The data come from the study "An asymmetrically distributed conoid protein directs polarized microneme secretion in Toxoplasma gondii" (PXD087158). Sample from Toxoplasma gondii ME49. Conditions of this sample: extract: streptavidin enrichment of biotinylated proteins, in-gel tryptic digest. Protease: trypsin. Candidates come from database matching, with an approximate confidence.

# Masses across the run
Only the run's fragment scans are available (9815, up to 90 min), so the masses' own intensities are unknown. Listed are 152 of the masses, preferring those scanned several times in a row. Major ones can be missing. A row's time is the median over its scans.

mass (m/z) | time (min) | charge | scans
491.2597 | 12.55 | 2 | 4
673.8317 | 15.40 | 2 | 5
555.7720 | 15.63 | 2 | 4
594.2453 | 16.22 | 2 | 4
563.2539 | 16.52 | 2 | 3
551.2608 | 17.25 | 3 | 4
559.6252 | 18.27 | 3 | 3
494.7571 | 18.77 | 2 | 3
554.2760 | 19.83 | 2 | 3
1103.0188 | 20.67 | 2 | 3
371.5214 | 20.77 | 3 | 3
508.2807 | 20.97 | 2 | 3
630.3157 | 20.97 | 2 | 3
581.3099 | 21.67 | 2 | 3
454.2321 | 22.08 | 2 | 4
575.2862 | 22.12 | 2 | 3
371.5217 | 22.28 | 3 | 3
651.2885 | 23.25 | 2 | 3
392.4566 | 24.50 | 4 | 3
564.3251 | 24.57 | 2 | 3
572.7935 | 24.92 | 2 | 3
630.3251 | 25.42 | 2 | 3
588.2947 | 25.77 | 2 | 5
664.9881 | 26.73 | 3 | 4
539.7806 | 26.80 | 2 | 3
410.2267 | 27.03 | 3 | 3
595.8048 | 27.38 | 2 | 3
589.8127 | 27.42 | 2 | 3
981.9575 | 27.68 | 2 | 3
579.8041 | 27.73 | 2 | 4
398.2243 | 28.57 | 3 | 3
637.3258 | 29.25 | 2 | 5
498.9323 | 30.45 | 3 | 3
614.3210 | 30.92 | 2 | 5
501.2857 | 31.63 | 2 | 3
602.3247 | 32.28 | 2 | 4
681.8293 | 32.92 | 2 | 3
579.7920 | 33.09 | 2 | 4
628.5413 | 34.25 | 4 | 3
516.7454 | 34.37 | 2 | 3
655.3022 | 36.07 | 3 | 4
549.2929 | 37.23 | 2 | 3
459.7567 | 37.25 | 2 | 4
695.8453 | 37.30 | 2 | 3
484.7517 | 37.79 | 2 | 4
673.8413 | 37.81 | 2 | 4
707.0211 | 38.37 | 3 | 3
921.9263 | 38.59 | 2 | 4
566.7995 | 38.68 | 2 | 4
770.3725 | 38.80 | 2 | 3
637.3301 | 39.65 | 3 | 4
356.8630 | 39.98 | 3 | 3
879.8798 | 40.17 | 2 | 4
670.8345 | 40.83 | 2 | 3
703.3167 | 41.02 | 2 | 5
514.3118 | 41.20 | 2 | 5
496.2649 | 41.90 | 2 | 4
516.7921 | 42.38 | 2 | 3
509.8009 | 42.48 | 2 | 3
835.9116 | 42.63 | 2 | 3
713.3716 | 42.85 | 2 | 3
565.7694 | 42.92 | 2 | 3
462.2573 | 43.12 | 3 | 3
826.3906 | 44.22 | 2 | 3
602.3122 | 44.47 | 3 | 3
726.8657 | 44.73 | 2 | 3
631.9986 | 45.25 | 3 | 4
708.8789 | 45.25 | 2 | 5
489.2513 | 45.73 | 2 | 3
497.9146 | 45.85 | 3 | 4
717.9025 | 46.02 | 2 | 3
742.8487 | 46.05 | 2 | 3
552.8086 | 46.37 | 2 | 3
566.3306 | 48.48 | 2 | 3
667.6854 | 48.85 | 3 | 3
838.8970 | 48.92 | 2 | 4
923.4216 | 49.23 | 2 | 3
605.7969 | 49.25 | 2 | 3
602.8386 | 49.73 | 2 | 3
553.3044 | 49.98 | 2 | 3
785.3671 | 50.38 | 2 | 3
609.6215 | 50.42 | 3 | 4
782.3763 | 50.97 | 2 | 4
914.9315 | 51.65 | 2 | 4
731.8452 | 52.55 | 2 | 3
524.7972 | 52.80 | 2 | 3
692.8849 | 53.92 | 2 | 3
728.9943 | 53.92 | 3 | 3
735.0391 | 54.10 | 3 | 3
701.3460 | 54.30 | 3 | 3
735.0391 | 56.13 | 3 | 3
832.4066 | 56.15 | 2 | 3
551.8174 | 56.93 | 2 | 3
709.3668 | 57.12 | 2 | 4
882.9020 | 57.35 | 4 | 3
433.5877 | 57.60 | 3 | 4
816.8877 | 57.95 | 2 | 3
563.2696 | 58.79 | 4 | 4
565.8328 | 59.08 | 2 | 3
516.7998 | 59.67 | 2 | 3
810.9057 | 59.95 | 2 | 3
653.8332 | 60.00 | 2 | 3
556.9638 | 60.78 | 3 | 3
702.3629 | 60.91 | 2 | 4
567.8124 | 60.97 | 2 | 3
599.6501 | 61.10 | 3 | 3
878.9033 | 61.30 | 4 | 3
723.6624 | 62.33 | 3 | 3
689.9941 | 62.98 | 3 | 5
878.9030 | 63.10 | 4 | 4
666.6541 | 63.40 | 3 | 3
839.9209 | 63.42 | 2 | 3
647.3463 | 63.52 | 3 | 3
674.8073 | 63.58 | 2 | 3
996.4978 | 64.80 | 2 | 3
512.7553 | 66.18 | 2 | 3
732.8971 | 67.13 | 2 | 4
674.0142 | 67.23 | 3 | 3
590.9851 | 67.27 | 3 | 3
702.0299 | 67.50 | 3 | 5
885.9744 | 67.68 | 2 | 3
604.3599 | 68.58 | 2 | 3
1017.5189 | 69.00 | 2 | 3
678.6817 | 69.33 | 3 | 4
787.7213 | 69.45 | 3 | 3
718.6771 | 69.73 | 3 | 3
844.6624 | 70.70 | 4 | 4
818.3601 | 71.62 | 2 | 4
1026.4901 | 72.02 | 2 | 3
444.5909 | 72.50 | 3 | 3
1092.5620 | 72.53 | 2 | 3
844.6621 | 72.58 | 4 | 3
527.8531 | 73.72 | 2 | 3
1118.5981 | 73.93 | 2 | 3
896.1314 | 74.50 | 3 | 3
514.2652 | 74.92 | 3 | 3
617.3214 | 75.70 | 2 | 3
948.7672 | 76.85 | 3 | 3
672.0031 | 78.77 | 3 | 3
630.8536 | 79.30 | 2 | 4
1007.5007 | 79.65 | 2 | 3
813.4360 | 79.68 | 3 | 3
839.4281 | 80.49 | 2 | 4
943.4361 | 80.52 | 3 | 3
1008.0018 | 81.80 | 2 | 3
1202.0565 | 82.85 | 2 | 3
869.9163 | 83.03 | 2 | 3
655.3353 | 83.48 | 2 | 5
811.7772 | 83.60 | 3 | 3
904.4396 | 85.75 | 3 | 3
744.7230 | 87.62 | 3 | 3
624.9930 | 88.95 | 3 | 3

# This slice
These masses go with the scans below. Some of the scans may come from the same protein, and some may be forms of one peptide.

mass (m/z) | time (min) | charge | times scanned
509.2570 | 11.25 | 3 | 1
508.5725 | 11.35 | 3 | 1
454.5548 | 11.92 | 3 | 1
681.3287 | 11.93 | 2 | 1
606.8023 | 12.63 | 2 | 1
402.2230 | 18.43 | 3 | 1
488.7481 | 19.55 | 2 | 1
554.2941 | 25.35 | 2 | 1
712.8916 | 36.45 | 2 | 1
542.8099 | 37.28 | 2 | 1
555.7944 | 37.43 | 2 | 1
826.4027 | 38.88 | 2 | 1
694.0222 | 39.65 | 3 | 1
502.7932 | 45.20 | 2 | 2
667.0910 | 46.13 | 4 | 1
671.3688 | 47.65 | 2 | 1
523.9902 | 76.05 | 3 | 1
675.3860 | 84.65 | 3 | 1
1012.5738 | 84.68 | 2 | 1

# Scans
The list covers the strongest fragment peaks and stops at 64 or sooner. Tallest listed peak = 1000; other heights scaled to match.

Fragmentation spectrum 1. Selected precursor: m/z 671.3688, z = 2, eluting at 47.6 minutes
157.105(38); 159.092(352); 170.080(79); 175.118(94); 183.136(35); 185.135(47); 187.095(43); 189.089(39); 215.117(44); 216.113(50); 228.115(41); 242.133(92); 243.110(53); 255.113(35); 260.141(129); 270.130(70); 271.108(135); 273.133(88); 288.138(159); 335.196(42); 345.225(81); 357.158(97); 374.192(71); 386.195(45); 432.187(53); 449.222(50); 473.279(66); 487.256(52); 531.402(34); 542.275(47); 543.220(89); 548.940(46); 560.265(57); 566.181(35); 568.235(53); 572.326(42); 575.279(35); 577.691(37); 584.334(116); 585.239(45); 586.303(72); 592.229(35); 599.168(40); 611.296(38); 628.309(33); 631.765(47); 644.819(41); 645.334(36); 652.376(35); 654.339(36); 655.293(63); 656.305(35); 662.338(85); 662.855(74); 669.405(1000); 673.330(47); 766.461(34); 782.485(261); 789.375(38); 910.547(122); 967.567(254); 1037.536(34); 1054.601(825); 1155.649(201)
Ion assignments: immonium W 159.09; y1+ 175.12; a2+ 260.14; y3+ 345.23; b3-H2O+ 357.16; b4+ 432.19; y4+ 473.28; b5-NH3+ 543.22; a6+ 645.33; y6-NH3+ 652.38; b6-NH3+ 656.31; parent-NH3++ 662.86; y6+ 669.41; b6+ 673.33; y7+ 782.49; y8+ 910.55; y9+ 967.57; y10+ 1054.60; y11+ 1155.65
Peptide: WTSGQLPVQGLR
Certainty: almost certain
Source protein: Uncharacterized protein (TGME49_314700, S8G2N0)

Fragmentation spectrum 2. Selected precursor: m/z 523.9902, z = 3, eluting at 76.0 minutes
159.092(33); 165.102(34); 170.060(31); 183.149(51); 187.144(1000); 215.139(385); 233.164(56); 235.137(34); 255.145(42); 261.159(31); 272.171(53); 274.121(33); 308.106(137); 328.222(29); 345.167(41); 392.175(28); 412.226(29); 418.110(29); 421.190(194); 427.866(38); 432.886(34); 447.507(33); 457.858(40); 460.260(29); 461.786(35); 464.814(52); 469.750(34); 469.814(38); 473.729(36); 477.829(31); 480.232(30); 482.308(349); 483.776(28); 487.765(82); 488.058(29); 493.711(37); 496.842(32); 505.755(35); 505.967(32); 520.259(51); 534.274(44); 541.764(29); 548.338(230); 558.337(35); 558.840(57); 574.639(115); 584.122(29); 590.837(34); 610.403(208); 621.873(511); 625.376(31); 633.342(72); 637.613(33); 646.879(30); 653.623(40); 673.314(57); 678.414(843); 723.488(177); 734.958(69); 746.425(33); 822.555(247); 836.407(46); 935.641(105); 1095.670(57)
Ion assignments: a2+ 187.14; b2+ 215.14; LF-CO internal 233.16; y2-NH3+ 255.15; LF internal 261.16; y2+ 272.17; C(+57.02)L internal 274.12; FC(+57.02) internal 308.11; b3+ 328.22; LFC(+57.02) internal 421.19; y4+ 482.31; FC(+57.02)LV internal 520.26; LLFC(+57.02) internal 534.27; y9++ 548.34; y5+ 610.40; y10++ 621.87; y11++ 678.41; y6+ 723.49; y12++ 734.96; y7+ 822.56; y8+ 935.64; y9+ 1095.67
Peptide: TLLFC(+57.02)LVLKPLPR
Certainty: almost certain
Source protein: Uncharacterized protein (TGME49_314700, S8G2N0)

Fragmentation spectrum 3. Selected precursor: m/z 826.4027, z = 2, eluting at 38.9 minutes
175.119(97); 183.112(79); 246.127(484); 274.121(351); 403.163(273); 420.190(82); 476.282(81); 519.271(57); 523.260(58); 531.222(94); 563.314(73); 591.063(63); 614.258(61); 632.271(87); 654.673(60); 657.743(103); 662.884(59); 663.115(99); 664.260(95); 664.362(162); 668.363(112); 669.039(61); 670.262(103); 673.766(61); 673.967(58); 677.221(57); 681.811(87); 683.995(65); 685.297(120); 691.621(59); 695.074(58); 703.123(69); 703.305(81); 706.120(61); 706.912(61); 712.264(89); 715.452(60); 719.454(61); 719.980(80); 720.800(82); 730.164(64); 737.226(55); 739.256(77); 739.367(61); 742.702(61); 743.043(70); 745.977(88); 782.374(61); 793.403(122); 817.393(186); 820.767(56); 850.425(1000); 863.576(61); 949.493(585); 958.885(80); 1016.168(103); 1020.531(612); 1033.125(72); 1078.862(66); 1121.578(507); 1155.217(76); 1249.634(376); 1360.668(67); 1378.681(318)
Ion assignments: y1+ 175.12; a2+ 246.13; b2+ 274.12; b3+ 403.16; y4+ 476.28; b4+ 531.22; y5+ 563.31; b5-H2O+ 614.26; b5+ 632.27; y6+ 664.36; b6-H2O+ 685.30; b6+ 703.31; y7+ 793.40; parent-H2O++ 817.39; y8+ 850.43; y9+ 949.49; y10+ 1020.53; y11+ 1121.58; y12+ 1249.63; y13-H2O+ 1360.67; y13+ 1378.68
Peptide: C(+57.02)LEQTAVGETSSLTR
Certainty: almost certain
Source protein: Uncharacterized protein (TGME49_314700, S8G2N0)

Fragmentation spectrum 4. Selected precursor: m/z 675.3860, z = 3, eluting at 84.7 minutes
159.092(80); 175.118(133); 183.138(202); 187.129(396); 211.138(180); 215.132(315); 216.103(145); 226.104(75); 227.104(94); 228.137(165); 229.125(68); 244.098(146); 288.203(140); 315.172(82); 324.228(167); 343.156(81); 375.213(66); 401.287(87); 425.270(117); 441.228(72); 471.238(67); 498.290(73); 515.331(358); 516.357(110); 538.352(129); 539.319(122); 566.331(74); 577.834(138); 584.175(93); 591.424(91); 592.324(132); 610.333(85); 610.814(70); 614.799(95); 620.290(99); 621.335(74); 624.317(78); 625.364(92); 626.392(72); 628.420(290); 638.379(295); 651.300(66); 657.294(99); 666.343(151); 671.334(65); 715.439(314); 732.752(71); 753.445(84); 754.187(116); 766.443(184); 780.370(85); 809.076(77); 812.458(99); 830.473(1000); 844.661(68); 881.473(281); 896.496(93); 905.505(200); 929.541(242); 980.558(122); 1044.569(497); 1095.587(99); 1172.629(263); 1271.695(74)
Ion assignments: y1+ 175.12; y2+ 288.20; PLL internal 324.23; y3+ 401.29; b4+ 425.27; y4+ 515.33; b5+ 538.35; PLLSQ internal 539.32; y5+ 628.42; y6+ 715.44; b7+ 753.45; y7-H2O+ 812.46; y7+ 830.47; y16-H2O++ 896.50; y16++ 905.51; y8+ 929.54; y9+ 1044.57; b10+ 1095.59; y10+ 1172.63; y11+ 1271.70
Peptide: LTPLLSQVQDVDSLNILR
Certainty: almost certain
Source protein: Uncharacterized protein (TGME49_314700, S8G2N0)

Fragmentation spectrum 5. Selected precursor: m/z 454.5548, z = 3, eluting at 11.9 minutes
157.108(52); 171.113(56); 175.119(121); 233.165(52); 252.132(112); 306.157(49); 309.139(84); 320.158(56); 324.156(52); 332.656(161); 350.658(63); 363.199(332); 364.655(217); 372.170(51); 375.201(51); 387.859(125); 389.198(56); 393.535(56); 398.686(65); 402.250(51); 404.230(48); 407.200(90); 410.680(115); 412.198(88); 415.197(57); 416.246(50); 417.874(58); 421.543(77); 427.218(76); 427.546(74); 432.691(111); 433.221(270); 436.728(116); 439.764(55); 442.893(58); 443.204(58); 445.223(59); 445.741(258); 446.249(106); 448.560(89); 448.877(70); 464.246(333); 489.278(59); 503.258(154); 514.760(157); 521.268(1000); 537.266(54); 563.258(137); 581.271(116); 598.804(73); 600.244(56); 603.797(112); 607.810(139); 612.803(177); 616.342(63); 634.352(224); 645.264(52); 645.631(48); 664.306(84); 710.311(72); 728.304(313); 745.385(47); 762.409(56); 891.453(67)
Ion assignments: y1-H2O+ 157.11; LG internal 171.11; y1+ 175.12; y5-H2O++ 252.13; y3+ 363.20; b6++ 364.66; parent-CH4SO+++ 433.22; parent-NH3+++ 448.88; y4+ 464.25; y5-H2O+ 503.26; y9++ 514.76; y5+ 521.27; y11-H2O++ 598.80; b5+ 600.24; y11++ 607.81; y6-H2O+ 616.34; y6+ 634.35; b6-CH4SO+ 664.31; b6+ 728.30; y7-NH3+ 745.39; y7+ 762.41; y8+ 891.45
Peptide: M(+15.99)SVHEQLGTSTR
Certainty: almost certain
Source protein: GOLD domain-containing protein (TGME49_237250, S8EZI3)

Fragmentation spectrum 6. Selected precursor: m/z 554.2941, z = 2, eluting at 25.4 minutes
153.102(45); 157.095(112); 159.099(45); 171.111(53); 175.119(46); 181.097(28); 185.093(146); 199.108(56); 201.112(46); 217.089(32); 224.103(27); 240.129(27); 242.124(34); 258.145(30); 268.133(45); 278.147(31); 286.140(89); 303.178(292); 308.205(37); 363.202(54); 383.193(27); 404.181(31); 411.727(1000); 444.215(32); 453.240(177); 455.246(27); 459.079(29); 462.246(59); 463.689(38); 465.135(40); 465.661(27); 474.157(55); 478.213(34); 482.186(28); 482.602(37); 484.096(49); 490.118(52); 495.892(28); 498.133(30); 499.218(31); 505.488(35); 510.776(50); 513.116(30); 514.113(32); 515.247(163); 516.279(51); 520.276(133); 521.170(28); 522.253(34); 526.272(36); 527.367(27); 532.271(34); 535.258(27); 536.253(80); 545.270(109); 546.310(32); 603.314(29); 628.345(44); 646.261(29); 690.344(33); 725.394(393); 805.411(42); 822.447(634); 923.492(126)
Ion assignments: a2+ 157.10; PT-CO internal 171.11; y1+ 175.12; PT-H2O internal 181.10; b2+ 185.09; PT internal 199.11; a3+ 258.15; b3-H2O+ 268.13; b3+ 286.14; y2+ 303.18; y6++ 363.20; b4+ 383.19; y7++ 411.73; y8++ 462.25; y9++ 510.78; PPLPD internal 520.28; y5+ 628.35; y6+ 725.39; b8+ 805.41; y7+ 822.45; y8+ 923.49
Peptide: SPTPPLPDQR
Certainty: almost certain
Source protein: Uncharacterized protein (TGME49_314700, S8G2N0)

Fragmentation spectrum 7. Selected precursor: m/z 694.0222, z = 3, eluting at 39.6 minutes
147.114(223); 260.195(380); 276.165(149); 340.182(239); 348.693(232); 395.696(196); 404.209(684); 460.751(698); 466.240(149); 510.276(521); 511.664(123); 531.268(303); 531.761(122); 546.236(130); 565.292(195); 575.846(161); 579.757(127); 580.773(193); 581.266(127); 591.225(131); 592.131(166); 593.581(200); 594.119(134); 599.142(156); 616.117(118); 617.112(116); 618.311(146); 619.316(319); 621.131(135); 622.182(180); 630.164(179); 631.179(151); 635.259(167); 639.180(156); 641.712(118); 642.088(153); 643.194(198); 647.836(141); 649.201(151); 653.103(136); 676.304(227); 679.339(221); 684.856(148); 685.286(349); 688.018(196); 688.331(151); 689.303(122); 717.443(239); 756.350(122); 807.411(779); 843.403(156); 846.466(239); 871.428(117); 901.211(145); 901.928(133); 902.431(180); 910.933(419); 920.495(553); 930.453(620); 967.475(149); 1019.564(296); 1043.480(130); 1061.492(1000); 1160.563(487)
Ion assignments: y1+ 147.11; y2+ 260.20; b6++ 340.18; b7-NH3++ 395.70; b7++ 404.21; b8++ 460.75; b4+ 466.24; b11++ 619.32; parent-H2O+++ 688.02; b7+ 807.41; b16-H2O++ 901.93; b16-H2O++ M+1 902.43; b16++ 910.93; b8+ 920.50; y8+ 930.45; b17++ 967.48; b9+ 1019.56; y9-H2O+ 1043.48; y9+ 1061.49; y10+ 1160.56
Peptide: RPPDVNQLVMSSHTEELK
Certainty: almost certain
Source protein: GOLD domain-containing protein (TGME49_237250, S8EZI3)

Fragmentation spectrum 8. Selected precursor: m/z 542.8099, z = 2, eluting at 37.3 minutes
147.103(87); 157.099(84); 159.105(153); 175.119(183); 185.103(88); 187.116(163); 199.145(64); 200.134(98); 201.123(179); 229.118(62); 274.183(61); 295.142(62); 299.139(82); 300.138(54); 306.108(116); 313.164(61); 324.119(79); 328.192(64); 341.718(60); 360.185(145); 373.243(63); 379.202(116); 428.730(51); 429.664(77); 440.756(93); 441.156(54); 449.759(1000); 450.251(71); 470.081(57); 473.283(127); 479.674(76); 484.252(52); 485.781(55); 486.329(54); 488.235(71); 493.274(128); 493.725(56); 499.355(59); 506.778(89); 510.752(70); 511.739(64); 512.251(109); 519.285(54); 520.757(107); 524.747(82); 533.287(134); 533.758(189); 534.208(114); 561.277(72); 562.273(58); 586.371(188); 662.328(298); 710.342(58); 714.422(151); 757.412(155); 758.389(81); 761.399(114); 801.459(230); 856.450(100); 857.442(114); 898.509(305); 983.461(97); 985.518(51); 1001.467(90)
Ion assignments: y1+ 175.12; y8-H2O++ 440.76; y8++ 449.76; y4+ 473.28; y9++ 493.27; y5+ 586.37; y6+ 714.42; y7+ 801.46; y8+ 898.51
Peptide: VSPSQLLGQR
Certainty: almost certain
Source protein: Uncharacterized protein (TGME49_314700, S8G2N0)

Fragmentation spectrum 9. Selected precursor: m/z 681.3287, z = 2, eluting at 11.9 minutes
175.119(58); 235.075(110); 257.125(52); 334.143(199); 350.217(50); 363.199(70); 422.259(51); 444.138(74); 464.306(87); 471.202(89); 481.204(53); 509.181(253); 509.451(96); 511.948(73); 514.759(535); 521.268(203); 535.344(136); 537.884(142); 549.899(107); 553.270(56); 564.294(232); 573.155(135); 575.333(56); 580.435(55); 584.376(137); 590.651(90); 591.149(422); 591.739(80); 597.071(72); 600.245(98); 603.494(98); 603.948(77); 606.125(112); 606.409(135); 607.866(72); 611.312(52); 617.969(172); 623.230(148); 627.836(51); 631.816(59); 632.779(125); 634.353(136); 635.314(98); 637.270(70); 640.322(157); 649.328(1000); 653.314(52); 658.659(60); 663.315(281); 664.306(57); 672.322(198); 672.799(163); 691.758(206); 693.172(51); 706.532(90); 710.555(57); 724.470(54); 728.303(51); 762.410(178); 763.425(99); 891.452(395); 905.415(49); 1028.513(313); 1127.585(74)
Same neutral mass as scan 5, at another charge and at about the same time. Recurring here: scan 5's b6+, y1+, y3+, y5+, y6+, y7+, y8+ and y9++.
Ion assignments: y1+ 175.12; b2+ 235.08; b3+ 334.14; y3+ 363.20; b4+ 471.20; y9++ 514.76; y5+ 521.27; y10++ 564.29; b5+ 600.25; y6+ 634.35; parent-CH4SO++ 649.33; b6-CH4SO+ 664.31; parent-H2O++ 672.32; b6+ 728.30; y7+ 762.41; y8+ 891.45; y9+ 1028.51; y10+ 1127.59
Peptide: M(+15.99)SVHEQLGTSTR
Certainty: almost certain
Source protein: GOLD domain-containing protein (TGME49_237250, S8EZI3)

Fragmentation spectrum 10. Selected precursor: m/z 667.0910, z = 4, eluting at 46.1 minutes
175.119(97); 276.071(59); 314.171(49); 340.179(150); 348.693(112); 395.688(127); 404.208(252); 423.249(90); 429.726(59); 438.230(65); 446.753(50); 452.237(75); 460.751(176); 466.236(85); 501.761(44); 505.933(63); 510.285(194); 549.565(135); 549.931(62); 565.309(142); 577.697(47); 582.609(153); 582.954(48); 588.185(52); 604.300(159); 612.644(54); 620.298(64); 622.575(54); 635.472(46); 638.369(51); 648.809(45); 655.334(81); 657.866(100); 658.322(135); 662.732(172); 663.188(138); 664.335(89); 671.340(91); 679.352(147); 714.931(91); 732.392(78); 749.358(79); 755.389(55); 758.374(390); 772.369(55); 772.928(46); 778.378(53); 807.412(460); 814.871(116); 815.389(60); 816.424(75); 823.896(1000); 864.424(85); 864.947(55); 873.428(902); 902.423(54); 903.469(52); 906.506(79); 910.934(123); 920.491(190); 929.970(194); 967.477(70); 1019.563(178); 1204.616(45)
Compared with scan 7, the neutral mass is about 585.29 Da heavier. The peaks in common include that scan's b6++, b7+, b7++, b8+, b8++, b9+, b16++ and b17++. Moved by the same mass: that scan's y1+ to 732.39 (y6+ here).
Ion assignments: y1+ 175.12; b6++ 340.18; b7++ 404.21; y7++ 423.25; b8-NH3++ 452.24; b8++ 460.75; b4+ 466.24; b9++ 510.29; b5+ 565.31; y5+ 604.30; y11++ 671.34; b6+ 679.35; y6+ 732.39; y13++ 758.37; b7+ 807.41; y14-NH3++ 815.39; y14++ 823.90; y15-H2O++ 864.42; y15++ 873.43; b16-NH3++ 902.42; b8-NH3+ 903.47; b16++ 910.93; b8+ 920.49; y16++ 929.97; b17++ 967.48; b9+ 1019.56; y10+ 1204.62
Peptide: RPPDVNQLVMSSHTEELKNLSDR
Certainty: almost certain
Source protein: GOLD domain-containing protein (TGME49_237250, S8EZI3)

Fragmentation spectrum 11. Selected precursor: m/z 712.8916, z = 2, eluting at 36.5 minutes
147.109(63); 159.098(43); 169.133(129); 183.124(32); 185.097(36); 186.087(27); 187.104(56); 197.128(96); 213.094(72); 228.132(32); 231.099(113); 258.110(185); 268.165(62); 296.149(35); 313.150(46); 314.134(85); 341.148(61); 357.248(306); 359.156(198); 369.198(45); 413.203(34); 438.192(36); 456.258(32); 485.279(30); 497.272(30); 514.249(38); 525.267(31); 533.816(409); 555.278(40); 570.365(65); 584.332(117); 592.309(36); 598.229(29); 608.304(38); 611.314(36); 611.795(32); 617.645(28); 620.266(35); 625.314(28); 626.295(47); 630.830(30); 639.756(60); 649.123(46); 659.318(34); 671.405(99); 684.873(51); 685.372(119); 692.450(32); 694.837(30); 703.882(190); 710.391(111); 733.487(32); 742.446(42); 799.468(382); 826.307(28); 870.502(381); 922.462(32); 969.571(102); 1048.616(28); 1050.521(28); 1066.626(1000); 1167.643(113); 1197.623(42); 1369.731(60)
Ion assignments: PV-CO internal 169.13; PV internal 197.13; VAG internal 228.13; ET internal 231.10; b3+ 258.11; PVA internal 268.17; b4-H2O+ 341.15; y3+ 357.25; b4+ 359.16; PVAGAT internal 497.27; y12++ 533.82; b6+ 555.28; y6+ 570.37; b7-H2O+ 608.30; y7+ 671.41; parent-H2O++ 703.88; y8+ 742.45; y9+ 799.47; y10+ 870.50; y11+ 969.57; y12-H2O+ 1048.62; b13-H2O+ 1050.52; y12+ 1066.63
Peptide: GAETPVAGATGGVPLK
Certainty: almost certain
Source protein: Uncharacterized protein (TGME49_314700, S8G2N0)

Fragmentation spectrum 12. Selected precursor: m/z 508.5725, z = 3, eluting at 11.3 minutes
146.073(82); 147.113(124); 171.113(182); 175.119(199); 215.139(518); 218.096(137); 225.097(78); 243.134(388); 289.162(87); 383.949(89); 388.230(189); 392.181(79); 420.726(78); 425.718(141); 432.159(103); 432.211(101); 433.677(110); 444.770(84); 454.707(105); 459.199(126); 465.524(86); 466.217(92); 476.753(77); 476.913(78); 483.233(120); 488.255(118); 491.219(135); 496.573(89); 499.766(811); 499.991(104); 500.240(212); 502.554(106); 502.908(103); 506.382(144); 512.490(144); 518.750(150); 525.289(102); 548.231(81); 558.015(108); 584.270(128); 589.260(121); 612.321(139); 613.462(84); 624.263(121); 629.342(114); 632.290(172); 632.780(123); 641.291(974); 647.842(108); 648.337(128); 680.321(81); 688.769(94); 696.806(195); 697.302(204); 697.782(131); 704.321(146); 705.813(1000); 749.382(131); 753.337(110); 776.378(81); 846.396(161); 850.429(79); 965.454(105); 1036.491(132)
Ion assignments: y1+ 175.12; a2+ 215.14; HS internal 225.10; b2+ 243.13; y2+ 289.16; y3+ 388.23; y7++ 425.72; y8++ 483.23; y9++ 518.75; y4+ 525.29; y10++ 584.27; y5+ 612.32; y11-H2O++ 632.29; y11-NH3++ 632.78; y11++ 641.29; y12-H2O++ 696.81; y12-NH3++ 697.30; y12++ 705.81; y6+ 749.38; y7+ 850.43; y8+ 965.45; y9+ 1036.49
Peptide: IENMADTHSHVNR
Certainty: almost certain
Source protein: Uncharacterized protein (TGME49_314700, S8G2N0)

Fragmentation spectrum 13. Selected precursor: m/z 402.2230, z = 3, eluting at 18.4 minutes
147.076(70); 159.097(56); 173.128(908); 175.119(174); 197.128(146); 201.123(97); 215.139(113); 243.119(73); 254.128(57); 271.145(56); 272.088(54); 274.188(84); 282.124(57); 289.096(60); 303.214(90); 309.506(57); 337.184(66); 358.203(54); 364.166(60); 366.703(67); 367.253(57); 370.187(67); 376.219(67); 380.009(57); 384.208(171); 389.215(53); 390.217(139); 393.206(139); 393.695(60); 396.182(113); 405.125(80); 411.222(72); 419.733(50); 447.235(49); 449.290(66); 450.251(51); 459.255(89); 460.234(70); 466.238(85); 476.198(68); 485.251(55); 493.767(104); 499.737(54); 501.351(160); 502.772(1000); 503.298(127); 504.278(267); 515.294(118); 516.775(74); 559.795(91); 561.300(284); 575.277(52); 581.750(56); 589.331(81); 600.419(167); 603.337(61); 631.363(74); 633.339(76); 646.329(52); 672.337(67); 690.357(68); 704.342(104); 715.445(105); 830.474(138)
Ion assignments: a2+ 173.13; y1+ 175.12; b2+ 201.12; y2+ 303.21; SSDD internal 405.13; y8-H2O++ 450.25; y8++ 459.26; y9-H2O++ 493.77; y4+ 501.35; y9++ 502.77; y5+ 600.42; y6+ 715.45; y7+ 830.47
Peptide: SISSDDVVVKR
Certainty: almost certain
Source protein: HEAT repeat-containing protein (TGME49_289080, S8GHH0)

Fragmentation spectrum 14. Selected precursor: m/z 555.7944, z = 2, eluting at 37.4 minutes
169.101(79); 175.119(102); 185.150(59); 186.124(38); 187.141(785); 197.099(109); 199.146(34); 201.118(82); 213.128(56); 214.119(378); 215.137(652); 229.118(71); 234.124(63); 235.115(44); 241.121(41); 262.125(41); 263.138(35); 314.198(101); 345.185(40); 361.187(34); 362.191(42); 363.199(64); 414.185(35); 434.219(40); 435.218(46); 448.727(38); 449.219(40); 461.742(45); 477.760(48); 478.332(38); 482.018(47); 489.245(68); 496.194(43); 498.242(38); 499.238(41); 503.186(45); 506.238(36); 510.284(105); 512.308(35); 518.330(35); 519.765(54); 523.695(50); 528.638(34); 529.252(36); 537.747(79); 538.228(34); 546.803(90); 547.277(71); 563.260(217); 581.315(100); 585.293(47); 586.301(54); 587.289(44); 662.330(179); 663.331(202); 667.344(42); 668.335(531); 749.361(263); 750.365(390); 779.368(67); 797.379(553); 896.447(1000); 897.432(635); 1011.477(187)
Ion assignments: y1+ 175.12; a2+ 187.14; b2+ 215.14; VE internal 229.12; y3-H2O+ 345.19; y3+ 363.20; y8++ 448.73; parent-NH3++ 547.28; y6+ 668.34; y7-H2O+ 779.37; y7+ 797.38; y8+ 896.45
Peptide: TLVESAFSTR
Certainty: almost certain
Source protein: Uncharacterized protein (TGME49_314700, S8G2N0)
Probable co-eluting peptide: VNFSVEQMR, 2+, precursor 555.28. Ions: b2+ 214.12; b3+ 361.19; y3+ 434.22; y4+ 563.26; y5+ 662.33; y6+ 749.36

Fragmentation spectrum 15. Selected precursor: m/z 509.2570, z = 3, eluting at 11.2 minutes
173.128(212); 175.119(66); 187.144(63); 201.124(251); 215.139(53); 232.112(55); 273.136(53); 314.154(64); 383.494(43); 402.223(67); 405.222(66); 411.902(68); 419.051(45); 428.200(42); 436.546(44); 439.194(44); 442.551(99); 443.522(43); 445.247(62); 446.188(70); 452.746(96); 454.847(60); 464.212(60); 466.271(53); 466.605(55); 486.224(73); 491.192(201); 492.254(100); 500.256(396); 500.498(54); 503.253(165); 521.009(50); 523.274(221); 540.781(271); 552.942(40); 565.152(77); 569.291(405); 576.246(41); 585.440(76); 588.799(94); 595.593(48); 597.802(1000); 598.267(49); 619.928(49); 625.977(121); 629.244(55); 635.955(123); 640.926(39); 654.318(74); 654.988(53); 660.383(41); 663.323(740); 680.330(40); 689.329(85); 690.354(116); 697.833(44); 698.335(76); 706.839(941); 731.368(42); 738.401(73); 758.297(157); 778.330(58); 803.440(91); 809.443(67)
Ion assignments: a2+ 173.13; y1+ 175.12; b2+ 201.12; b3-H2O+ 314.15; y8++ 405.22; b5-H2O+ 428.20; y14+++ 442.55; y10++ 492.25; parent-H2O+++ 503.25; y5+ 523.27; y11++ 540.78; y12++ 569.29; y13-H2O++ 588.80; y13++ 597.80; y14-H2O++ 654.32; y14++ 663.32; y15-H2O++ 697.83; y15++ 706.84; y7+ 738.40; y8+ 809.44
Peptide: ISMGGPSSASKPHGGR
Certainty: almost certain
Source protein: Uncharacterized protein (TGME49_314700, S8G2N0)

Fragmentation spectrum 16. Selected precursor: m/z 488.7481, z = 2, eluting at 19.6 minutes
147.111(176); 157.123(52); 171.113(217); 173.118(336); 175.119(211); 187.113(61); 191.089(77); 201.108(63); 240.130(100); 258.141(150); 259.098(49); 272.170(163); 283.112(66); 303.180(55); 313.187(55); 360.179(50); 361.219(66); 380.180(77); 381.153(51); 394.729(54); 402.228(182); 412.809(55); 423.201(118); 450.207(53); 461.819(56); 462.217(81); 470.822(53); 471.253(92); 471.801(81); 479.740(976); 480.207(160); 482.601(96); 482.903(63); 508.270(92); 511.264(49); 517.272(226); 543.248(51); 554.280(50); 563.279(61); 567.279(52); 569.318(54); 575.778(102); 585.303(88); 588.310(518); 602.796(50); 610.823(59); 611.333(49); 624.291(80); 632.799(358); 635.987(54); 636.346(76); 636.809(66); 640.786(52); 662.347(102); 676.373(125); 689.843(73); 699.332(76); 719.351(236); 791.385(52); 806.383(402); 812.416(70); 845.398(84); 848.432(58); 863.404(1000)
Ion assignments: b2+ 171.11; y1+ 175.12; y2+ 303.18; y6++ 360.18; y8-H2O++ 423.20; parent-H2O++ 479.74; y4+ 517.27; y5+ 588.31; y6+ 719.35; y7+ 806.38; y8-H2O+ 845.40; y8+ 863.40
Peptide: IGSMADVQR
Certainty: almost certain
Source protein: Mago nashi family protein 2, putative (TGME49_267420, S8EYX3)

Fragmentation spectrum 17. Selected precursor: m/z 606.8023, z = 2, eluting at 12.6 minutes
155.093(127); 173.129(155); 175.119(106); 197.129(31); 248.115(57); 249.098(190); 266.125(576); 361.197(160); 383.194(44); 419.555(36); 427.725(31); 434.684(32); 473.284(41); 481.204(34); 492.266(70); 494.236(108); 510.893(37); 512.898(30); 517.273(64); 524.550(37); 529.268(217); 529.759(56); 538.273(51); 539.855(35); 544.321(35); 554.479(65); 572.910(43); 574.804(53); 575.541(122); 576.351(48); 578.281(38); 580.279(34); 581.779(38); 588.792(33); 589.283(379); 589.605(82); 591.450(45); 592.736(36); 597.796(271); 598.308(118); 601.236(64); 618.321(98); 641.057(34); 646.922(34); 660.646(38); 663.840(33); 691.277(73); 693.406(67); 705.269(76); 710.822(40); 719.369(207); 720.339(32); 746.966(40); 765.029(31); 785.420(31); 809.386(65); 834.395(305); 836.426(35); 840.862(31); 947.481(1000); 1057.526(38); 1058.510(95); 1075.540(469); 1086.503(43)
Ion assignments: y1+ 175.12; b2-H2O+ 248.12; b2-NH3+ 249.10; b2+ 266.13; b3-H2O+ 361.20; b4+ 494.24; y5+ 517.27; y10-H2O++ 529.27; y10-NH3++ 529.76; y10++ 538.27; parent-H2O++ 597.80; y6+ 618.32; y7+ 719.37; y8+ 834.40; y9+ 947.48; y10-H2O+ 1057.53; y10-NH3+ 1058.51; y10+ 1075.54
Peptide: HQLDTTGVGER
Certainty: almost certain
Source protein: Uncharacterized protein (TGME49_314700, S8G2N0)

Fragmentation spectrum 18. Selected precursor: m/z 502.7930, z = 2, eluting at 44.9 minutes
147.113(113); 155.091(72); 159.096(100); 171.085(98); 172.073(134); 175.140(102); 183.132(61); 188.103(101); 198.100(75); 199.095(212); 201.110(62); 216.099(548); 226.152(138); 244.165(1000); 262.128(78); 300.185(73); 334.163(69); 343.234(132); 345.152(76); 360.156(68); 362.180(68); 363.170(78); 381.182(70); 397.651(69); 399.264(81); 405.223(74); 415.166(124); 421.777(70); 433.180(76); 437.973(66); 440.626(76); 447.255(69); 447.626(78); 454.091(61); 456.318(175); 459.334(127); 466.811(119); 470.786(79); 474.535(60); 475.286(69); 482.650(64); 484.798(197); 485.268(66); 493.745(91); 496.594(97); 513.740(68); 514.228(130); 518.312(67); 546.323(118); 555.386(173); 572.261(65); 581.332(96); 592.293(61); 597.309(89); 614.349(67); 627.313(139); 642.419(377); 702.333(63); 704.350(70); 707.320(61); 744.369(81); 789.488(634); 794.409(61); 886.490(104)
Ion assignments: y1+ 147.11; a2+ 188.10; b2+ 216.10; y2+ 244.17; y3+ 343.23; b3-H2O+ 345.15; b3+ 363.17; SVLV internal 399.26; y4+ 456.32; y5+ 555.39; y6+ 642.42; y7+ 789.49
Peptide: TNFSVLVPK
Certainty: almost certain
Source protein: Uncharacterized protein (TGME49_314700, S8G2N0)

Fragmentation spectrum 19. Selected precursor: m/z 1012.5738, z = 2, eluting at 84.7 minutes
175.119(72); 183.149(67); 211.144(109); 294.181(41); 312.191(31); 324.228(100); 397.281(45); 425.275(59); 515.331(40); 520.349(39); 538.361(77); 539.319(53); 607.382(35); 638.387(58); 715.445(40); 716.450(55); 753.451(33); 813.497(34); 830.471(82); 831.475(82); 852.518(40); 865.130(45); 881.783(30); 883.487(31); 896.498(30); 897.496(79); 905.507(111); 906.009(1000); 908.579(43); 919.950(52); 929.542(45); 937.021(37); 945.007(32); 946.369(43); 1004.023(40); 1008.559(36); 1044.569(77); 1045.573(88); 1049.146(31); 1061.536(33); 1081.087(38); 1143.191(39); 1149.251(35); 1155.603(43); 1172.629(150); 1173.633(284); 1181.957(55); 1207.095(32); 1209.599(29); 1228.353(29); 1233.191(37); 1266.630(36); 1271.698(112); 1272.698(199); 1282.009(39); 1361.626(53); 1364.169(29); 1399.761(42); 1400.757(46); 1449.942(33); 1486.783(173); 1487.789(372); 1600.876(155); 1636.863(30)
The same neutral mass as scan 4, in a different charge state and at about the same time. The peaks in common include scan 4's y4+, y6+, y7+, y8+, y9+, y10+, y11+ and y16++.
Ion assignments: y1+ 175.12; b3-H2O+ 294.18; b3+ 312.19; PLL internal 324.23; a4+ 397.28; b4+ 425.28; y4+ 515.33; b5-H2O+ 520.35; b5+ 538.36; PLLSQ internal 539.32; b6-H2O+ 607.38; PLLSQV internal 638.39; y6+ 715.45; b7+ 753.45; y7+ 830.47; y7+ M+1 831.48; b8+ 852.52; y16-H2O++ 896.50; y16++ 905.51; y8+ 929.54; y9+ 1044.57; y9+ M+1 1045.57; y10-NH3+ 1155.60; y10+ 1172.63; y11+ 1271.70; y12+ 1399.76; y12+ M+1 1400.76; y13+ 1486.78
Peptide: LTPLLSQVQDVDSLNILR
Certainty: almost certain
Source protein: Uncharacterized protein (TGME49_314700, S8G2N0)

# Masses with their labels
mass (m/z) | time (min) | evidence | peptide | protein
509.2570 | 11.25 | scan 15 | ISMGGPSSASKPHGGR | Uncharacterized protein (S8G2N0)
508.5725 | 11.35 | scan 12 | IENMADTHSHVNR | Uncharacterized protein (S8G2N0)
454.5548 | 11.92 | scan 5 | M(+15.99)SVHEQLGTSTR | GOLD domain-containing protein (S8EZI3)
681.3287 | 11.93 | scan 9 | M(+15.99)SVHEQLGTSTR | GOLD domain-containing protein (S8EZI3)
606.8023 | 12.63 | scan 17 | HQLDTTGVGER | Uncharacterized protein (S8G2N0)
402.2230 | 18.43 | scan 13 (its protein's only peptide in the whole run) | SISSDDVVVKR | HEAT repeat-containing protein (S8GHH0) (rests on one peptide)
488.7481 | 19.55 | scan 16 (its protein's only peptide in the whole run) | IGSMADVQR | Mago nashi family protein 2, putative (S8EYX3) (rests on one peptide)
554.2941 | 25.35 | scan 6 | SPTPPLPDQR | Uncharacterized protein (S8G2N0)
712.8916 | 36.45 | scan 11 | GAETPVAGATGGVPLK | Uncharacterized protein (S8G2N0)
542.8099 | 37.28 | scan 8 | VSPSQLLGQR | Uncharacterized protein (S8G2N0)
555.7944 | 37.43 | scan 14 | TLVESAFSTR | Uncharacterized protein (S8G2N0)
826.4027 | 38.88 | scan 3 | C(+57.02)LEQTAVGETSSLTR | Uncharacterized protein (S8G2N0)
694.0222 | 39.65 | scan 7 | RPPDVNQLVMSSHTEELK | GOLD domain-containing protein (S8EZI3)
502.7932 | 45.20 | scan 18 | TNFSVLVPK | Uncharacterized protein (S8G2N0)
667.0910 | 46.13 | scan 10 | RPPDVNQLVMSSHTEELKNLSDR | GOLD domain-containing protein (S8EZI3)
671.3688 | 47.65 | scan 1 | WTSGQLPVQGLR | Uncharacterized protein (S8G2N0)
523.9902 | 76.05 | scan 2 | TLLFC(+57.02)LVLKPLPR | Uncharacterized protein (S8G2N0)
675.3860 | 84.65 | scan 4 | LTPLLSQVQDVDSLNILR | Uncharacterized protein (S8G2N0)
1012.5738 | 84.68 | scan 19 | LTPLLSQVQDVDSLNILR | Uncharacterized protein (S8G2N0)

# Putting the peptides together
- Scans 1, 2, 3, 4, 6, 8, 11, 12, 14, 15, 17, 18 and 19: 12 peptides of Uncharacterized protein (TGME49_314700, S8G2N0). These scans cover residues 307-315, 422-434, 439-454, 487-496, 725-763, 1044-1059, 1082-1109, 1157-1168 and 1196-1205 of its 1237 residues.
- Scans 5, 7, 9 and 10: 3 peptides of GOLD domain-containing protein (TGME49_237250, S8EZI3). These scans cover residues 172-194 and 213-224 of its 259 residues.